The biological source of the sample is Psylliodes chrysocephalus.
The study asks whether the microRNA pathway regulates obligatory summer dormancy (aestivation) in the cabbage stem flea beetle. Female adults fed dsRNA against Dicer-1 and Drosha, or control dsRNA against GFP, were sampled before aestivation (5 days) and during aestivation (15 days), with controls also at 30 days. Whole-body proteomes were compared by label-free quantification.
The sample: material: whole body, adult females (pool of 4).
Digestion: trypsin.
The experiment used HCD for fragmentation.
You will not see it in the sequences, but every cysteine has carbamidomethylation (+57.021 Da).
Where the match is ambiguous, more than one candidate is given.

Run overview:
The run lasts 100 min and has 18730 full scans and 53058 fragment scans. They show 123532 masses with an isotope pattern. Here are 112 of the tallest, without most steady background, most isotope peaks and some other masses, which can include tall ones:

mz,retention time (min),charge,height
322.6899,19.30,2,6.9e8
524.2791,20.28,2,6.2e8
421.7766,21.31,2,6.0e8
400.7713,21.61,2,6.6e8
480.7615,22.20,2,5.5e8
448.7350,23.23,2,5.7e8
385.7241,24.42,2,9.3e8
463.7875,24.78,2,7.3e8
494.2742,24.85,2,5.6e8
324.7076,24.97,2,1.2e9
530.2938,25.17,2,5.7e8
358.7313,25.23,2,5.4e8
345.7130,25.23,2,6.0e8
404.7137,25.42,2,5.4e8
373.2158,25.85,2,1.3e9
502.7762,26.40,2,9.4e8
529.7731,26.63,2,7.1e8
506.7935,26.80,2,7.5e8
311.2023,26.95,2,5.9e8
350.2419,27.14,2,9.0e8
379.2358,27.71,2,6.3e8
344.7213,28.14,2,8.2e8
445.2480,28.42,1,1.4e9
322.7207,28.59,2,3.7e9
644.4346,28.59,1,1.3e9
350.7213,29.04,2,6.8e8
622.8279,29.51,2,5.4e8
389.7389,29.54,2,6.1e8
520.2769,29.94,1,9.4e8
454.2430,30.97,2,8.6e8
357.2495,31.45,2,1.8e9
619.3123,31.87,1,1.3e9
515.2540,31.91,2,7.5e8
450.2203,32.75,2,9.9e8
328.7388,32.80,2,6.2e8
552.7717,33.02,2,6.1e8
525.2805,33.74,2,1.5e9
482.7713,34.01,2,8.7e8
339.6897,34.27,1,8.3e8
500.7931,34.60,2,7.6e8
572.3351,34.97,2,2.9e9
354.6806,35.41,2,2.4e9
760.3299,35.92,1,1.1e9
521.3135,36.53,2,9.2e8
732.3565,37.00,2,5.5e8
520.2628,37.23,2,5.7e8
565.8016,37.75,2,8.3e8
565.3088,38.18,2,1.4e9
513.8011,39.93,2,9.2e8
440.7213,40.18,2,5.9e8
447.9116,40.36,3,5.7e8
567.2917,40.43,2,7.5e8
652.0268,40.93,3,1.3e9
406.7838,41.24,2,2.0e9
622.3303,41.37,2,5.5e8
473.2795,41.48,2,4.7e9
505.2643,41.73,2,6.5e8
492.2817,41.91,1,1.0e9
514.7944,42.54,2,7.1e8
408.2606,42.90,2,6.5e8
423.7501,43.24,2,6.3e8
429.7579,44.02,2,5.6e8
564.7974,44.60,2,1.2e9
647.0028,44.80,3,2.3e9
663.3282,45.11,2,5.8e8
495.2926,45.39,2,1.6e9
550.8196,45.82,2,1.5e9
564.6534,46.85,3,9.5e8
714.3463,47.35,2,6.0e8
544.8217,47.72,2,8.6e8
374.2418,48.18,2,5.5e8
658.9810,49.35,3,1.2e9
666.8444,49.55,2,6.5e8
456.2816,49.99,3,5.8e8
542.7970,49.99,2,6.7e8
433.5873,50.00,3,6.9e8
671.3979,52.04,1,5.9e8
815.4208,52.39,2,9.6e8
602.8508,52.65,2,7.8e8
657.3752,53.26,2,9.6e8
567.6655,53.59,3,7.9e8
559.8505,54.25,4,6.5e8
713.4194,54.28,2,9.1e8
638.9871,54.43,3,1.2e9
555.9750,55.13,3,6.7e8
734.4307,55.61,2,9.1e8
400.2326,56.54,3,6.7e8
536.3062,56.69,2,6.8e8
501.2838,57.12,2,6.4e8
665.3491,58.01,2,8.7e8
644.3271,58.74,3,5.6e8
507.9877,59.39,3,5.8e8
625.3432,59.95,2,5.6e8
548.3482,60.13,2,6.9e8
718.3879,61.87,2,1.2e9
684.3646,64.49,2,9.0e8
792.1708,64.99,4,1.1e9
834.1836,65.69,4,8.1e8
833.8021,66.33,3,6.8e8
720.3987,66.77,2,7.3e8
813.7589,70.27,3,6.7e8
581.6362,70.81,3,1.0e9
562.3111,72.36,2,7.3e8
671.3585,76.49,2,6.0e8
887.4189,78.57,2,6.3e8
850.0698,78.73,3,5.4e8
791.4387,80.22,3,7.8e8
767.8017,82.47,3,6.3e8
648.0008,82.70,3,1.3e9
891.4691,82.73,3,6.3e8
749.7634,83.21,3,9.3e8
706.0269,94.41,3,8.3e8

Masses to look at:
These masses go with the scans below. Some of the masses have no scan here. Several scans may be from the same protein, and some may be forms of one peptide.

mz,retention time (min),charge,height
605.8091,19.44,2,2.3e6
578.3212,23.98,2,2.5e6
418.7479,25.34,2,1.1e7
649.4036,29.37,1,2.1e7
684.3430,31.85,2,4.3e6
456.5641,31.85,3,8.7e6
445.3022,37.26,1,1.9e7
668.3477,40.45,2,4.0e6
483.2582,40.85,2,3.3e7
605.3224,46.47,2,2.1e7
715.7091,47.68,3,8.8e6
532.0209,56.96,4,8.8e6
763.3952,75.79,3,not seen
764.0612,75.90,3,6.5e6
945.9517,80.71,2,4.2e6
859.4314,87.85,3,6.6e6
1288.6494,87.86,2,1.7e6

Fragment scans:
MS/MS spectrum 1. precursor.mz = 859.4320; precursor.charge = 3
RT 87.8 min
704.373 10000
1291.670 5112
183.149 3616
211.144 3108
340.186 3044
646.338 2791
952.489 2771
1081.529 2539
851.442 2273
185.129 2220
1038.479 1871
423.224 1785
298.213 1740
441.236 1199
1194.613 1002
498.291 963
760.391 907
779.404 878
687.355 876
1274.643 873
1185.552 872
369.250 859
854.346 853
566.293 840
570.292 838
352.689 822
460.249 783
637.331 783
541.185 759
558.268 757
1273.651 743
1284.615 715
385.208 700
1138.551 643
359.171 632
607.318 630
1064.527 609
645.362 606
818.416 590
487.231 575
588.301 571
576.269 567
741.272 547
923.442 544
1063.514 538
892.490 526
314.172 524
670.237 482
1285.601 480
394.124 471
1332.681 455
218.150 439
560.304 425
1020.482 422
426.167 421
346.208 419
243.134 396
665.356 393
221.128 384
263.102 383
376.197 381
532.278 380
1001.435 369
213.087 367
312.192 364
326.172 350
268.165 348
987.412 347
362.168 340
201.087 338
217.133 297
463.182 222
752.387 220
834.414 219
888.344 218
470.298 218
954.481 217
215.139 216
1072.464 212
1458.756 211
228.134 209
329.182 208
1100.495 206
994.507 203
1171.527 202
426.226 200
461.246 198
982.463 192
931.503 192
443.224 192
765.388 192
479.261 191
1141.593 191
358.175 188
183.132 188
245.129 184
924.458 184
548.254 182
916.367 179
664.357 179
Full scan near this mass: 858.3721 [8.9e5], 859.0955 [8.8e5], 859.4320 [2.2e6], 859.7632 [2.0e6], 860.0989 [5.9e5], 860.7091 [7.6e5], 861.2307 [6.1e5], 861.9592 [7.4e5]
Identified fragments:
y2: 218.150
y3: 346.208
y4: 460.249
y5: 607.318
y6: 704.373
y6^2+: 352.689
y7: 851.442
y7^2+: 426.226
y8: 952.489
y9: 1081.529
y10: 1194.613
y11: 1291.670
y11^2+: 646.338
b2: 185.129
b3: 298.213
b4: 369.250
b5: 498.291
b6: 645.362
b7: 760.391
b8: 923.442
b9: 1038.479
b10: 1185.552
b11: 1284.615
y3-NH3: 329.182
y4-NH3: 443.224
y7-NH3: 834.414
y9-H2O: 1063.514
y11-H2O: 1273.651
y11-NH3: 1274.643
y11-H2O^2+: 637.331
y14-NH3^2+: 818.416
a5: 470.298
PL-CO internal: 183.149
AE internal: 201.087
PL internal: 211.144
LE-CO internal: 215.139
FP-CO internal: 217.133
LE internal: 243.134
FP internal: 245.129
FD internal: 263.102
LAE internal: 314.172
PLE internal: 340.186
PFN internal: 359.171
DFV internal: 362.168
DYD internal: 394.124
FDY internal: 426.167
PLET internal: 441.236
AEFD internal: 463.182
PFNQ internal: 487.231
PFNQA internal: 558.268
PLETF internal: 588.301
y9-H2O isotope: 1064.527
First choice: AILAEFDYDFVPLETFPFNQAK with an M+1 precursor
Certainty: confident, 99%

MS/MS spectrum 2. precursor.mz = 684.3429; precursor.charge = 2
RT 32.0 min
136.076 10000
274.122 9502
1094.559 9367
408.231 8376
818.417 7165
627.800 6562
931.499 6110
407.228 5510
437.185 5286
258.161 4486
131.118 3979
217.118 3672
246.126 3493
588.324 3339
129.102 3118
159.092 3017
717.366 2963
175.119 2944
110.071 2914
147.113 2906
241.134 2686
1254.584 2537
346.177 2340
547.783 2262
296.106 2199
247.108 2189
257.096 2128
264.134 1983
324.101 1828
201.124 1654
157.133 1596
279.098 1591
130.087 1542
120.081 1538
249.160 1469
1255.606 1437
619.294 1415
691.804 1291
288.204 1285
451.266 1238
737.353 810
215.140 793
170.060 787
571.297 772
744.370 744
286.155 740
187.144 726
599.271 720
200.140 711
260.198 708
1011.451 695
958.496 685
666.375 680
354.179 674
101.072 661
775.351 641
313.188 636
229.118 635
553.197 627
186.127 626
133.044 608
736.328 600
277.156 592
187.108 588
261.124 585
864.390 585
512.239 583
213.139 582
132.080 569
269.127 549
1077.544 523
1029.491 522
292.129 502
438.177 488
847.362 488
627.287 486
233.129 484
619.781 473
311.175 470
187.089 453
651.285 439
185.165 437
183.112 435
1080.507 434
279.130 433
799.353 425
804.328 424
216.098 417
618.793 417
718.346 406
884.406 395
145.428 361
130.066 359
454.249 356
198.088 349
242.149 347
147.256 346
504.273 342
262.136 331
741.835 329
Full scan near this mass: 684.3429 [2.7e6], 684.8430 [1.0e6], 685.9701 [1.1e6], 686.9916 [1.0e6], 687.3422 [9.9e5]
Identified fragments:
y1: 175.119
y2: 288.204
y3: 451.266
y4: 588.324
y5: 717.366
y6: 818.417
y7: 931.499
y8: 1094.559
y8^2+: 547.783
y9: 1254.584
y9^2+: 627.800
b2: 274.122
b3: 437.185
y4-NH3: 571.297
y8-NH3: 1077.544
y9-H2O^2+: 618.793
a2: 246.126
LT-CO internal: 187.144
LT internal: 215.140
YL-CO internal: 249.160
YL internal: 277.156
CY-CO internal: 296.106
CY internal: 324.101
Imm-H: 110.071
Imm-C(cam): 133.044
Imm-Y: 136.076
First choice: ICYLTEHYLR
Certainty: confident, 99%

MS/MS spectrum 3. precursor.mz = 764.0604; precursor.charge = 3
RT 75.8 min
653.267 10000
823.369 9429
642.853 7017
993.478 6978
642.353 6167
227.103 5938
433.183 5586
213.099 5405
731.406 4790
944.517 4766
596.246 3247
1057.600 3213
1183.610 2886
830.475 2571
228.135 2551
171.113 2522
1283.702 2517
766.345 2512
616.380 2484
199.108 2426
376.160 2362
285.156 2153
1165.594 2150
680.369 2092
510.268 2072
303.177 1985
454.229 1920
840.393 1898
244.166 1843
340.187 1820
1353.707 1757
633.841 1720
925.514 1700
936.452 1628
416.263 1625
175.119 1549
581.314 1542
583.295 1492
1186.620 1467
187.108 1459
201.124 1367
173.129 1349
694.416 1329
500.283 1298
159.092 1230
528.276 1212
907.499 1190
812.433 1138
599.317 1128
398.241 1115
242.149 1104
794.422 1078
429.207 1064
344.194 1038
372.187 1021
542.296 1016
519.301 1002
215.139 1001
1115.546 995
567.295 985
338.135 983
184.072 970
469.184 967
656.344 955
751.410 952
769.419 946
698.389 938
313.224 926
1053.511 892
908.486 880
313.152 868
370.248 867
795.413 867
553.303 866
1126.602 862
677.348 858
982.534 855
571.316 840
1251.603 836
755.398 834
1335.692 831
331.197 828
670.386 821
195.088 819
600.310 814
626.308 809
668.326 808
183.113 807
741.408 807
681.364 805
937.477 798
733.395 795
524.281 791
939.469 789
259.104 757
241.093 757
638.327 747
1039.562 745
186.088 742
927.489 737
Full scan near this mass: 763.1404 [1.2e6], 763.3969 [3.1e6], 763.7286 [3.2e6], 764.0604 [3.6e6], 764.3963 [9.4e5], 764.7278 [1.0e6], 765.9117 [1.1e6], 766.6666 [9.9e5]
Identified fragments:
y2: 244.166
y3: 331.197
y6: 680.369
y7: 840.393
y8: 939.469
y9: 1053.511
y11: 1251.603
y11^2+: 626.308
b7: 694.416
y7-NH3: 823.369
y12-NH3^2+: 668.326
First choice: IPGLLEALETPTNVCSVYSPK with an M+2 precursor
Certainty: leaning, 70%
Alternatives: anything else (doubtful, 30%)

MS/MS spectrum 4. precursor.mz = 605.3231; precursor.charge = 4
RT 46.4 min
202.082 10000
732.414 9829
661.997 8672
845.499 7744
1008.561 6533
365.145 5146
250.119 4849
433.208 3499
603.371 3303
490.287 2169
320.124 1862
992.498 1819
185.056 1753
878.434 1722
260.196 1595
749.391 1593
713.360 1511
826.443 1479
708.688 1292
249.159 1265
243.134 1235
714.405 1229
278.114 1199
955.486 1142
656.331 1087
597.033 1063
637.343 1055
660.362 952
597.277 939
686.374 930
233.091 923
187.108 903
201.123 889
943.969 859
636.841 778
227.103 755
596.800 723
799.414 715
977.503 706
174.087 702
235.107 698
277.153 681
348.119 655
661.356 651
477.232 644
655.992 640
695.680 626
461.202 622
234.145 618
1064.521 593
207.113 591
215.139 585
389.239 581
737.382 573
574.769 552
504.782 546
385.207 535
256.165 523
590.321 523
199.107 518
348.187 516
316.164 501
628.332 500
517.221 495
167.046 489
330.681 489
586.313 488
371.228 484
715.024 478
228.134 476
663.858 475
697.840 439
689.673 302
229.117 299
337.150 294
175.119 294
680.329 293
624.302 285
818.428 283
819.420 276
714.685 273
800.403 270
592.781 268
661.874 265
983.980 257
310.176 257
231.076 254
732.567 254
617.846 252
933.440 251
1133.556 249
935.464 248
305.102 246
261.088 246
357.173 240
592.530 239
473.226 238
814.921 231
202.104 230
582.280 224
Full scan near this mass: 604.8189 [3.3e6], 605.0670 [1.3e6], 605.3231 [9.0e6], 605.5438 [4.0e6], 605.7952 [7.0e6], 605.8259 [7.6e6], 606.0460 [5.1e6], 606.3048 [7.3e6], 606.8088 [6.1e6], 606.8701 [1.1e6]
Identified fragments: -
First choice: unidentified

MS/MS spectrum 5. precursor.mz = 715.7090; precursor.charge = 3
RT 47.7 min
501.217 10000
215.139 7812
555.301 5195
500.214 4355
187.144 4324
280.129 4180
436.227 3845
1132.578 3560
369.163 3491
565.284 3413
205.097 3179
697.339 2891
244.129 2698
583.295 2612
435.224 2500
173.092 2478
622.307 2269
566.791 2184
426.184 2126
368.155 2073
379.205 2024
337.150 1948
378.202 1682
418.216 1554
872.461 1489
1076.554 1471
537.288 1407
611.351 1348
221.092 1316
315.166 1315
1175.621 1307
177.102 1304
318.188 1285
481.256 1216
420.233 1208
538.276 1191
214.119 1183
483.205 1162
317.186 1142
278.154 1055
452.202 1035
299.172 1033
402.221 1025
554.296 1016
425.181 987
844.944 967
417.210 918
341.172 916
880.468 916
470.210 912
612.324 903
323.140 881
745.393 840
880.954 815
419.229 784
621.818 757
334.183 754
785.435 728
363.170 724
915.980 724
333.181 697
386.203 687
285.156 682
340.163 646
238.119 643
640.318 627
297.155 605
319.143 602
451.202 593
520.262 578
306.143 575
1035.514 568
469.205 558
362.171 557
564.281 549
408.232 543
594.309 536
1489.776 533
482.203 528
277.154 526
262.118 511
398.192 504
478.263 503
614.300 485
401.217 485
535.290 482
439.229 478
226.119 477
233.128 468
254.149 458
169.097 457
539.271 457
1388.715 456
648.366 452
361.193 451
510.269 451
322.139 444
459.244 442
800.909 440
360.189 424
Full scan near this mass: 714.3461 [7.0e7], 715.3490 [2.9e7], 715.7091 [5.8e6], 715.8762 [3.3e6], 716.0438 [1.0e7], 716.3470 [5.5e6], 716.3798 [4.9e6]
Identified fragments:
y2: 278.154
y5: 535.290
y6: 648.366
y7: 785.435
y9: 1076.554
y10: 1175.621
y13: 1489.776
y13^2+: 745.393
y15^2+: 844.944
y16^2+: 880.468
y17^2+: 915.980
b2: 173.092
b3: 244.129
b4: 315.166
b5: 386.203
y3-NH3: 360.189
y14-NH3^2+: 800.909
b3-H2O: 226.119
b4-H2O: 297.155
b6-H2O: 439.229
b7-H2O: 510.269
First choice: TAAAAAAQTNVVYQHLSAVMK
Certainty: fairly confident, 90%

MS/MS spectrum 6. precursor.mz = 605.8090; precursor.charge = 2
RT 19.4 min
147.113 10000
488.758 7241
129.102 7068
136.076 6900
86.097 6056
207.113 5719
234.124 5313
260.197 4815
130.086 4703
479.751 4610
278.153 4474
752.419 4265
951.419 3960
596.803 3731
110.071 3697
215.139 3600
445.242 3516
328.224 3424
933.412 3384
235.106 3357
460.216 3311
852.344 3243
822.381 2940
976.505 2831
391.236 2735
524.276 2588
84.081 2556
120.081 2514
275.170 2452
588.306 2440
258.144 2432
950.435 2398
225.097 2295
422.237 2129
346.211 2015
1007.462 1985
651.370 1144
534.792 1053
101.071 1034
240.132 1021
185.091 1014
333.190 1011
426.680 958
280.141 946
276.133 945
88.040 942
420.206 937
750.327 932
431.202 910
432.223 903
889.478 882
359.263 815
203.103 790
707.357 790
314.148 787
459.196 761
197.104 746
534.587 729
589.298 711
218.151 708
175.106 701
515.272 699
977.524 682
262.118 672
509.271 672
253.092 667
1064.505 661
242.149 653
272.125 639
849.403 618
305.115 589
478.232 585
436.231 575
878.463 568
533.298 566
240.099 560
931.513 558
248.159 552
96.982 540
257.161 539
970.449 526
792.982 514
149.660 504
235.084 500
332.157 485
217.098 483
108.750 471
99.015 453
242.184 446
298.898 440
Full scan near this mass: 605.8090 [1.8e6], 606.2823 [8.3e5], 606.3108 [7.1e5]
Identified fragments:
y1: 147.113
y2: 260.197
y3: 359.263
y5: 651.370
y6: 752.419
y7: 889.478
y7^2+: 445.242
y8: 976.505
y8^2+: 488.758
y9^2+: 524.276
b2: 235.106
b4: 459.196
b7: 852.344
b7^2+: 426.680
b8: 951.419
b9: 1064.505
y1-H2O: 129.102
y1-NH3: 130.086
y2-H2O: 242.184
y8-H2O^2+: 479.751
y9-H2O^2+: 515.272
b2-H2O: 217.098
b8-H2O: 933.412
a2: 207.113
a4: 431.202
parent-H2O^2+: 596.803
SH-CO internal: 197.104
SH internal: 225.097
Imm-K-NH3: 84.081
Imm-L/I: 86.097
Imm-H: 110.071
Imm-Y: 136.076
First choice: YASHTYEVLK
Certainty: confident, 99%

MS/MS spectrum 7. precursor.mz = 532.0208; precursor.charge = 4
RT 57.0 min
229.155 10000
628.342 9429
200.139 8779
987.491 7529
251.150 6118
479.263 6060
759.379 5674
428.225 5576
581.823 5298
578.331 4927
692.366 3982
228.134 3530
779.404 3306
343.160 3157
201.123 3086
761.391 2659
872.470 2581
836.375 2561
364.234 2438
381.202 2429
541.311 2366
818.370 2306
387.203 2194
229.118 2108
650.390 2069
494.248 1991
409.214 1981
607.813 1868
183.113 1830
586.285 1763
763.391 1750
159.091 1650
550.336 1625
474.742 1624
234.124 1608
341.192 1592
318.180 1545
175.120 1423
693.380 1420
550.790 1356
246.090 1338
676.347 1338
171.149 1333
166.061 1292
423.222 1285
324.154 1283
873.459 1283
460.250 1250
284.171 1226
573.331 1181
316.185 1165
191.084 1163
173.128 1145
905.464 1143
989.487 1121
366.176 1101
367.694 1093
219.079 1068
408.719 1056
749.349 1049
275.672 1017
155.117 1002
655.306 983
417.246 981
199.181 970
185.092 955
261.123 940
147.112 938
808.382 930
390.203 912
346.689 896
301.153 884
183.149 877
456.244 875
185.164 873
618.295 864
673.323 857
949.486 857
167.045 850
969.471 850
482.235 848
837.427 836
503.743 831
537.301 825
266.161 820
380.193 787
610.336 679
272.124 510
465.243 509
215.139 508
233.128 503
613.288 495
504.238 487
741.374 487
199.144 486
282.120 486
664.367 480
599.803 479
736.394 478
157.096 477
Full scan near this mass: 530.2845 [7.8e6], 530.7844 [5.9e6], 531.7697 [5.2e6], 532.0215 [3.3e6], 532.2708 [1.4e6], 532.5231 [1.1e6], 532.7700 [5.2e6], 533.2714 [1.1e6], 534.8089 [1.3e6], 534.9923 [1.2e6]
Identified fragments:
y1: 147.112
y2: 284.171
y3: 341.192
y4: 428.225
y5: 541.311
y6: 628.342
y7: 759.379
y7^2+: 380.193
y8: 872.470
y9: 987.491
y9^2+: 494.248
y10^2+: 550.790
y11^2+: 607.813
b2: 251.150
b3: 364.234
b4: 479.263
b5: 578.331
b6: 692.366
b6^2+: 346.689
b7: 779.404
b7^2+: 390.203
b18^2+: 989.487
y2-H2O: 266.161
y6-H2O: 610.336
y7-H2O: 741.374
y9-H2O: 969.471
b7-H2O: 761.391
b7-H2O^2+: 381.202
b9-H2O^2+: 503.743
b9-NH3^2+: 504.238
b11-NH3^2+: 618.295
a5: 550.336
SI-CO internal: 173.128
SI-H2O internal: 183.113
SM-CO internal: 191.084
NI-CO internal: 200.139
SI internal: 201.123
SM internal: 219.079
NI internal: 228.134
LD internal: 229.118
MN internal: 246.090
SGH internal: 282.120
VNS internal: 301.153
NID internal: 343.160
HLD internal: 366.176
NIDL internal: 456.244
HLDV internal: 465.243
First choice: IHLDVNSMNIDLMSISGHK with an M+1 precursor
Certainty: confident, 99%

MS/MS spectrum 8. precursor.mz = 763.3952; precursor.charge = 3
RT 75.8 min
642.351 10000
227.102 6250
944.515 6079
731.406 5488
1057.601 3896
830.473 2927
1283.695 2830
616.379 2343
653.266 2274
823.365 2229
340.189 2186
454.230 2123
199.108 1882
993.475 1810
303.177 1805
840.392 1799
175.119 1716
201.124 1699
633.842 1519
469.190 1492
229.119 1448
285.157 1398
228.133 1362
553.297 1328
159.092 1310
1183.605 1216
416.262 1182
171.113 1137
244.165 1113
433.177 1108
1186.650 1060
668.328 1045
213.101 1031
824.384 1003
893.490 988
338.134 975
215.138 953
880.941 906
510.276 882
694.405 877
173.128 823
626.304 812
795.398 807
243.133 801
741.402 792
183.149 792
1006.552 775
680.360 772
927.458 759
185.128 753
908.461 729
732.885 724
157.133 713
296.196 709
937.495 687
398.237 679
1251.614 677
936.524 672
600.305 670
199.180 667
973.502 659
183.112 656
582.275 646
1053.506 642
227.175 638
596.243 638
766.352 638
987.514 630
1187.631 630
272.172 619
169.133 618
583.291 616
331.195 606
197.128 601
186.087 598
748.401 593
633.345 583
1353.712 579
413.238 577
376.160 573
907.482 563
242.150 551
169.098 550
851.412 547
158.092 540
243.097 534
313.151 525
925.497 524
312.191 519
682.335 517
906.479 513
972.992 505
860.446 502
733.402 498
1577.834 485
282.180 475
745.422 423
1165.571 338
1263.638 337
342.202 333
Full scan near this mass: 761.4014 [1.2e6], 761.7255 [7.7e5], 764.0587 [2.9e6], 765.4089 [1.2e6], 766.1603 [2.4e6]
Identified fragments:
y2: 244.165
y3: 331.195
y6: 680.360
y7: 840.392
y9: 1053.506
y11: 1251.614
y11^2+: 626.304
b7: 694.405
b9: 936.524
y7-NH3: 823.365
y12-NH3^2+: 668.328
a2: 183.149
First choice: IPGLLEALETPTNVCSVYSPK
Certainty: tentative, 55%
Alternatives: anything else (tentative, 45%)

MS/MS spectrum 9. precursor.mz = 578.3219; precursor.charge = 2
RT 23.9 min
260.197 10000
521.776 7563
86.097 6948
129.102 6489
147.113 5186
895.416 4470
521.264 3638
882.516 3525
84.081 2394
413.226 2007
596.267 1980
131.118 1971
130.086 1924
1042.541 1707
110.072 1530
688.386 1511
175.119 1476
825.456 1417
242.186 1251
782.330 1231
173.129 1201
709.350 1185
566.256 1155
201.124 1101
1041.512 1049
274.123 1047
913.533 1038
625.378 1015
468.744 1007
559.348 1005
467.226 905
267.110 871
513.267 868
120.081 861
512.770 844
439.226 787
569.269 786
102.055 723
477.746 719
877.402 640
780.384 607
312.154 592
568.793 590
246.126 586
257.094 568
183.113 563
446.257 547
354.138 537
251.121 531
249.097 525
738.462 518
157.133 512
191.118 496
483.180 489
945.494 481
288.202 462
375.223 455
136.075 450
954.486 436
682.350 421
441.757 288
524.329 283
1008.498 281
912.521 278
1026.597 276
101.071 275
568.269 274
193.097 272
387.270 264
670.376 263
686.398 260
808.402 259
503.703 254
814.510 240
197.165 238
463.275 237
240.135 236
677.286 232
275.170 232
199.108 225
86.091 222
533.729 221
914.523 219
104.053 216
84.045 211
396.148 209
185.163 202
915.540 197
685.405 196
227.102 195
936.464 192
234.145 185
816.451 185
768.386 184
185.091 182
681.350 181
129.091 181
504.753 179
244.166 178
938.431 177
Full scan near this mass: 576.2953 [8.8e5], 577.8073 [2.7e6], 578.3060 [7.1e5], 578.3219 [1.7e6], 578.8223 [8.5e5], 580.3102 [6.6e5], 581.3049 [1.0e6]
Identified fragments:
y1: 175.119
y2: 288.202
y3: 387.270
y4: 524.329
y5: 625.378
y6: 738.462
y8: 882.516
y8^2+: 441.757
y9: 1042.541
y9^2+: 521.776
b2: 274.123
y9-H2O^2+: 512.770
y9-NH3^2+: 513.267
a2: 246.126
SLTH internal: 439.226
Imm-L/I: 86.097
Imm-H: 110.072
First choice: LCGSLTHVIR
Certainty: confident, 99%
Apparently also in the isolation window: ISEHELADLK/2 at m/z 577.81, with y1 147.113, b2 201.124, y2 260.197, y3 375.223, y4 446.257, b4 467.226, y5 559.348, b5 596.267, y6 688.386, b6 709.350, b7 780.384, b8 895.416, y8 954.486, b9 1008.498

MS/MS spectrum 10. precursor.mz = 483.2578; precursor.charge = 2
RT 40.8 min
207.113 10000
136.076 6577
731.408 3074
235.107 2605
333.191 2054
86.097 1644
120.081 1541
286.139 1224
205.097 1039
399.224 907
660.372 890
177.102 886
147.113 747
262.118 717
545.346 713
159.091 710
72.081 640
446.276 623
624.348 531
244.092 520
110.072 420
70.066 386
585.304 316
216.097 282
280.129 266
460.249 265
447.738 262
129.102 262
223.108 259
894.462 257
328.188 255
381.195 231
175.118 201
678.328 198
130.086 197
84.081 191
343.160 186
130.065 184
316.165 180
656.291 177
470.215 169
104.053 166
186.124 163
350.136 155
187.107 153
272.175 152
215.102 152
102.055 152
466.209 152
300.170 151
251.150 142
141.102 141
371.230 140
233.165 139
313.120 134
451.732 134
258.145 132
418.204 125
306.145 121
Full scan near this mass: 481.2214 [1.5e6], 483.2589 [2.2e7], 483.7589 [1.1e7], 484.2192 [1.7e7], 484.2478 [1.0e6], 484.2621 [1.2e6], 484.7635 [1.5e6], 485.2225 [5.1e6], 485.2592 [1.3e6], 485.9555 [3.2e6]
Identified fragments:
y1: 147.113
y2: 333.191
y3: 446.276
y4: 545.346
y5: 660.372
y6: 731.408
y7^2+: 447.738
b2: 235.107
b3: 306.145
y1-H2O: 129.102
y1-NH3: 130.086
y2-NH3: 316.165
a2: 207.113
DV-CO internal: 187.107
DV internal: 215.102
LW-CO internal: 272.175
ADV internal: 286.139
LW internal: 300.170
DVL internal: 328.188
YAD internal: 350.136
ADVL internal: 399.224
Imm-V: 72.081
Imm-K-NH3: 84.081
Imm-L/I: 86.097
Imm-Y: 136.076
Imm-W: 159.091
First choice: AYADVLWK
Certainty: confident, 99%
Apparently also in the isolation window: HFGAGWLSMANAGK/3 at m/z 482.90, with y5 460.249, b5 470.215, b6 656.291, y7 678.328

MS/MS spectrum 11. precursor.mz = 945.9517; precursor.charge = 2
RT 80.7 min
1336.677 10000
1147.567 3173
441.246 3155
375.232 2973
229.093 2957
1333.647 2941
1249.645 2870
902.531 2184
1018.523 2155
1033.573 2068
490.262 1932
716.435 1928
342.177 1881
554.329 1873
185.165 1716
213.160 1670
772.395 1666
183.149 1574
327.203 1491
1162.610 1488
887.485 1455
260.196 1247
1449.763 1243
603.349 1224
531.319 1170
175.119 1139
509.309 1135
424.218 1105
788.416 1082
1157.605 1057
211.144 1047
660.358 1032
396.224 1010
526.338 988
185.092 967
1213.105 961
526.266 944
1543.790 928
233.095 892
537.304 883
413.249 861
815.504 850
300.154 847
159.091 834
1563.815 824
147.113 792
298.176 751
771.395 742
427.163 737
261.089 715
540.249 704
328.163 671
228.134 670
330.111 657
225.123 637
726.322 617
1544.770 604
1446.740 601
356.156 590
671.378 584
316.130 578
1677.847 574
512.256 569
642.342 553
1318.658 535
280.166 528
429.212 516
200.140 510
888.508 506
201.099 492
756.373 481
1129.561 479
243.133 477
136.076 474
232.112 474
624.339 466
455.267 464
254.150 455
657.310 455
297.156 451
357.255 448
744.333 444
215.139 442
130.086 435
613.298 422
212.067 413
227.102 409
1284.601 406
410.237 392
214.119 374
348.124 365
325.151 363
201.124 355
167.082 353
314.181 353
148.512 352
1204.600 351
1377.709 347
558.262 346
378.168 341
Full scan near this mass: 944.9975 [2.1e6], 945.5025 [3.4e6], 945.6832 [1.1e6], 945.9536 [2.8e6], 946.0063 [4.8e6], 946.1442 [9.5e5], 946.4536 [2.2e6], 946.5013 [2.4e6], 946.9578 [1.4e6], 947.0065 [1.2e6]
Identified fragments:
y1: 147.113
y2: 260.196
y5: 531.319
y6: 660.358
y7: 788.416
y8: 887.485
y9: 1018.523
y10: 1147.567
y11: 1333.647
y12: 1446.740
y13: 1543.790
y13^2+: 772.395
b2: 261.089
b3: 348.124
b5: 558.262
b6: 744.333
y1-NH3: 130.086
y6-H2O: 642.342
y7-NH3: 771.395
y10-H2O: 1129.561
b3-H2O: 330.111
b4-H2O: 427.163
b5-H2O: 540.249
b6-H2O: 726.322
a2: 233.095
SPL-H2O internal: 280.166
SPL internal: 298.176
LWE internal: 429.212
PLWE internal: 526.266
PLWEM internal: 657.310
PLWEMV internal: 756.373
Imm-W: 159.091
First choice: EMSPLWEMVQEGVDLK
Certainty: confident, 99%
Apparently also in the isolation window: LVNNISSEMSVLIDSLR/2 at m/z 945.50, with y1 175.119, b2 213.160, b3 327.203, b4 441.246, y4 490.262, b5 554.329, y5 603.349, y6 716.435, y7 815.504, y8 902.531, y9 1033.573, y10 1162.610, y11 1249.645, y12 1336.677, y13 1449.763, y14 1563.815, y15 1677.847

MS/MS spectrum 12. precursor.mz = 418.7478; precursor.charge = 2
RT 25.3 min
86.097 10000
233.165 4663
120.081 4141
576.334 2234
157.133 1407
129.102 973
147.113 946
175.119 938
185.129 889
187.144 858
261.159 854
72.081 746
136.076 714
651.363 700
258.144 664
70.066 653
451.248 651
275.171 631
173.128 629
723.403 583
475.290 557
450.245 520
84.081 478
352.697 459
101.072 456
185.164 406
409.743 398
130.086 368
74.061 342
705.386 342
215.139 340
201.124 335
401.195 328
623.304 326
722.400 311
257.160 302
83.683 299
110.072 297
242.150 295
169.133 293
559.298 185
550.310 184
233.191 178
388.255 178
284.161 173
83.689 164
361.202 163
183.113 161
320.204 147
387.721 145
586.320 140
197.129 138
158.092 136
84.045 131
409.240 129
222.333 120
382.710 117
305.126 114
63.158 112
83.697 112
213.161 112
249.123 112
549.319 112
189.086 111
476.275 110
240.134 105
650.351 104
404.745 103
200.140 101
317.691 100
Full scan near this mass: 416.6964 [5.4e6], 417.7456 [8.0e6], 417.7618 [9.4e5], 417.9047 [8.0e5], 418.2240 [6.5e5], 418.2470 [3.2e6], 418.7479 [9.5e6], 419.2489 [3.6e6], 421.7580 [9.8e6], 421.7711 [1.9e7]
Identified fragments:
y1: 147.113
y2: 275.171
y3: 388.255
y4: 475.290
y5: 576.334
y6: 723.403
b2: 261.159
y1-H2O: 129.102
y1-NH3: 130.086
y2-H2O: 257.160
y2-NH3: 258.144
y6-H2O: 705.386
a2: 233.165
parent-H2O^2+: 409.743
SL-CO internal: 173.128
SL-H2O internal: 183.113
TS internal: 189.086
SL internal: 201.124
LQ internal: 242.150
FT internal: 249.123
Imm-T: 74.061
Imm-Q-NH3: 84.045
Imm-K-NH3: 84.081
Imm-L/I: 86.097
Imm-Q: 101.072
Imm-F: 120.081
First choice: LFTSLQK
Certainty: fairly confident, 95%

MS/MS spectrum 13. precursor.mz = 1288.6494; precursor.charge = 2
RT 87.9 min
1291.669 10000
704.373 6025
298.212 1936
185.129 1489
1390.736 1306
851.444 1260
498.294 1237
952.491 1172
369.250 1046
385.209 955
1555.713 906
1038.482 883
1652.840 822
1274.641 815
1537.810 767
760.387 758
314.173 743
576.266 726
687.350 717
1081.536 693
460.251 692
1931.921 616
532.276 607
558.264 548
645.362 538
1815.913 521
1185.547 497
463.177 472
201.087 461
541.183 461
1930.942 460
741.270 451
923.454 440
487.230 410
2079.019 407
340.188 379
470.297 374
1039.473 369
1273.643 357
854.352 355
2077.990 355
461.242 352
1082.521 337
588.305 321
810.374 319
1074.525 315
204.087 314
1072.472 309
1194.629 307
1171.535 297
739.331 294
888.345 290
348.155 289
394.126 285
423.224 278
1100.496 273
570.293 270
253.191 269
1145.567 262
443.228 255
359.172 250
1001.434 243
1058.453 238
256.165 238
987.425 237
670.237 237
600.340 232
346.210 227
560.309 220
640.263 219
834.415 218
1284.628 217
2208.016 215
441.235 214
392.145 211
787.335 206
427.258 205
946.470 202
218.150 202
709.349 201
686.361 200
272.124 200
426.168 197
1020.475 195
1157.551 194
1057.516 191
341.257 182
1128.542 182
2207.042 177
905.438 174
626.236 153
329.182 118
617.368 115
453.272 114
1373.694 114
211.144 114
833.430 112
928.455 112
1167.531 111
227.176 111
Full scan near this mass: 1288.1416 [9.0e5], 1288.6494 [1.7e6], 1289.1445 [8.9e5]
Identified fragments:
y2: 218.150
y3: 346.210
y4: 460.251
y6: 704.373
y7: 851.444
y8: 952.491
y9: 1081.536
y10: 1194.629
y11: 1291.669
y12: 1390.736
y13: 1537.810
y14: 1652.840
y15: 1815.913
y16: 1930.942
y17: 2077.990
y18: 2207.042
b2: 185.129
b3: 298.212
b4: 369.250
b5: 498.294
b6: 645.362
b7: 760.387
b8: 923.454
b9: 1038.482
b10: 1185.547
b11: 1284.628
y3-NH3: 329.182
y4-NH3: 443.228
y6-NH3: 687.350
y7-NH3: 834.415
y11-NH3: 1274.641
b8-H2O: 905.438
b9-H2O: 1020.475
b10-H2O: 1167.531
a4: 341.257
a5: 470.297
a6: 617.368
a10: 1157.551
AE internal: 201.087
PL internal: 211.144
IL internal: 227.176
LAE internal: 314.173
PLE internal: 340.188
AEF internal: 348.155
PFN internal: 359.172
EFD internal: 392.145
DYD internal: 394.126
FDY internal: 426.168
ILAE internal: 427.258
PLET internal: 441.235
LAEF internal: 461.242
PFNQ internal: 487.230
PLETF internal: 588.305
First choice: AILAEFDYDFVPLETFPFNQAK with an M+1 precursor
Certainty: confident, 99%

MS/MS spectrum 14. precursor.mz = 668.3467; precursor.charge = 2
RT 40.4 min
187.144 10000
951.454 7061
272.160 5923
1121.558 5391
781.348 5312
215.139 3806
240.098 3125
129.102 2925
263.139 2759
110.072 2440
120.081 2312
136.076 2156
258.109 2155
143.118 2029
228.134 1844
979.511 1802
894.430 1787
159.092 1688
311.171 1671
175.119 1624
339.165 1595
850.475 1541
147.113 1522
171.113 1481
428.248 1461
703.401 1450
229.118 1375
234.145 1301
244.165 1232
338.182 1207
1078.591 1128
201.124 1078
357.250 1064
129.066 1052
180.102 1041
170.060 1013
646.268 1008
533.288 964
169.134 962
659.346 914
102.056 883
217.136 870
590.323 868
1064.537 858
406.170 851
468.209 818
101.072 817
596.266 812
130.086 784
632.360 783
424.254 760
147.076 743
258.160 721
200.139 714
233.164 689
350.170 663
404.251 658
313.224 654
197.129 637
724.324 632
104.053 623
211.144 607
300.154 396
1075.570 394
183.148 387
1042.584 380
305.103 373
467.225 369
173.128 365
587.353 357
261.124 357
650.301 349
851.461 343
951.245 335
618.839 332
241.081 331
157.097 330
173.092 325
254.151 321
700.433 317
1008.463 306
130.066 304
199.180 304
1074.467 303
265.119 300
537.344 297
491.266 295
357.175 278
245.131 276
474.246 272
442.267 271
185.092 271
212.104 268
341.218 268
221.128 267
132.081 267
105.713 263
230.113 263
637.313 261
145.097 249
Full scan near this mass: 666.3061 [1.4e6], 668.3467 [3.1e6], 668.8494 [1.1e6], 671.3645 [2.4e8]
Identified fragments:
y1: 175.119
y2: 338.182
y3: 467.225
y4: 596.266
y5: 724.324
y6: 781.348
y7: 894.430
y8: 951.454
y9: 1064.537
y10: 1121.558
b2: 215.139
b3: 272.160
b5: 442.267
b2-H2O: 197.129
b3-H2O: 254.151
b5-H2O: 424.254
b6-H2O: 537.344
b9-H2O: 851.461
a2: 187.144
a3: 244.165
parent-H2O^2+: 659.346
LG-CO internal: 143.118
LG internal: 171.113
GLG internal: 228.134
QE-CO internal: 230.113
QE-H2O internal: 240.098
QE internal: 258.109
LGLG internal: 341.218
Imm-Q: 101.072
Imm-E: 102.056
Imm-Y: 136.076
First choice: TLGLGLGQEEYR
Certainty: confident, 99%

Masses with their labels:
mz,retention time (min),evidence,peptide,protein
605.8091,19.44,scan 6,YASHTYEVLK,"Sulfide:quinone oxidoreductase, mitochondrial (A0A9P0CJX7)"
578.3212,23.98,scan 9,LCGSLTHVIR,cysteine desulfurase (A0A9P0D324)
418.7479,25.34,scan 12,LFTSLQK,Luciferin 4-monooxygenase (A0A9P0GC16)
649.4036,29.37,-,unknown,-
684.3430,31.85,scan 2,ICYLTEHYLR,"Sulfide:quinone oxidoreductase, mitochondrial (A0A9P0CJX7)"
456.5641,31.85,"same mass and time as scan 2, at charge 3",ICYLTEHYLR,"Sulfide:quinone oxidoreductase, mitochondrial (A0A9P0CJX7)"
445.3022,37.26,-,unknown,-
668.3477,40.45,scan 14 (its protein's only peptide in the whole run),TLGLGLGQEEYR,Chitin-binding type-2 domain-containing protein (A0A9P0D2V7) (rests on one peptide)
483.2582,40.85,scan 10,AYADVLWK,"Sulfide:quinone oxidoreductase, mitochondrial (A0A9P0CJX7)"
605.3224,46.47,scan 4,unknown,-
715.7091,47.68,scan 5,TAAAAAAQTNVVYQHLSAVMK,"Sulfide:quinone oxidoreductase, mitochondrial (A0A9P0CJX7)"
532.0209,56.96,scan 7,IHLDVNSMNIDLMSISGHK with an M+1 precursor,cysteine desulfurase (A0A9P0D324)
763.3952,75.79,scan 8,IPGLLEALETPTNVCSVYSPK (uncertain),"Sulfide:quinone oxidoreductase, mitochondrial (A0A9P0CJX7), if the peptide is right"
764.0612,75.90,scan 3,IPGLLEALETPTNVCSVYSPK with an M+2 precursor (uncertain),"Sulfide:quinone oxidoreductase, mitochondrial (A0A9P0CJX7), if the peptide is right"
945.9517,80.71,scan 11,EMSPLWEMVQEGVDLK,cysteine desulfurase (A0A9P0D324)
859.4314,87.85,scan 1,AILAEFDYDFVPLETFPFNQAK with an M+1 precursor,"Sulfide:quinone oxidoreductase, mitochondrial (A0A9P0CJX7)"
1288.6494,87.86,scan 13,AILAEFDYDFVPLETFPFNQAK with an M+1 precursor,"Sulfide:quinone oxidoreductase, mitochondrial (A0A9P0CJX7)"

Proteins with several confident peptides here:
- Scans 1, 2, 5, 6, 10 and 13: 5 peptides of Sulfide:quinone oxidoreductase, mitochondrial (PSYICH_LOCUS2567, A0A9P0CJX7). These scans cover residues 160-169, 194-203, 227-234, 332-352 and 376-397 of its 440 residues. Scans 3 and 8 may belong here too.
- Scans 7, 9 and 11: 3 peptides of cysteine desulfurase (PSYICH_LOCUS13218, A0A9P0D324). These scans cover residues 229-247, 322-331 and 424-439 of its 446 residues.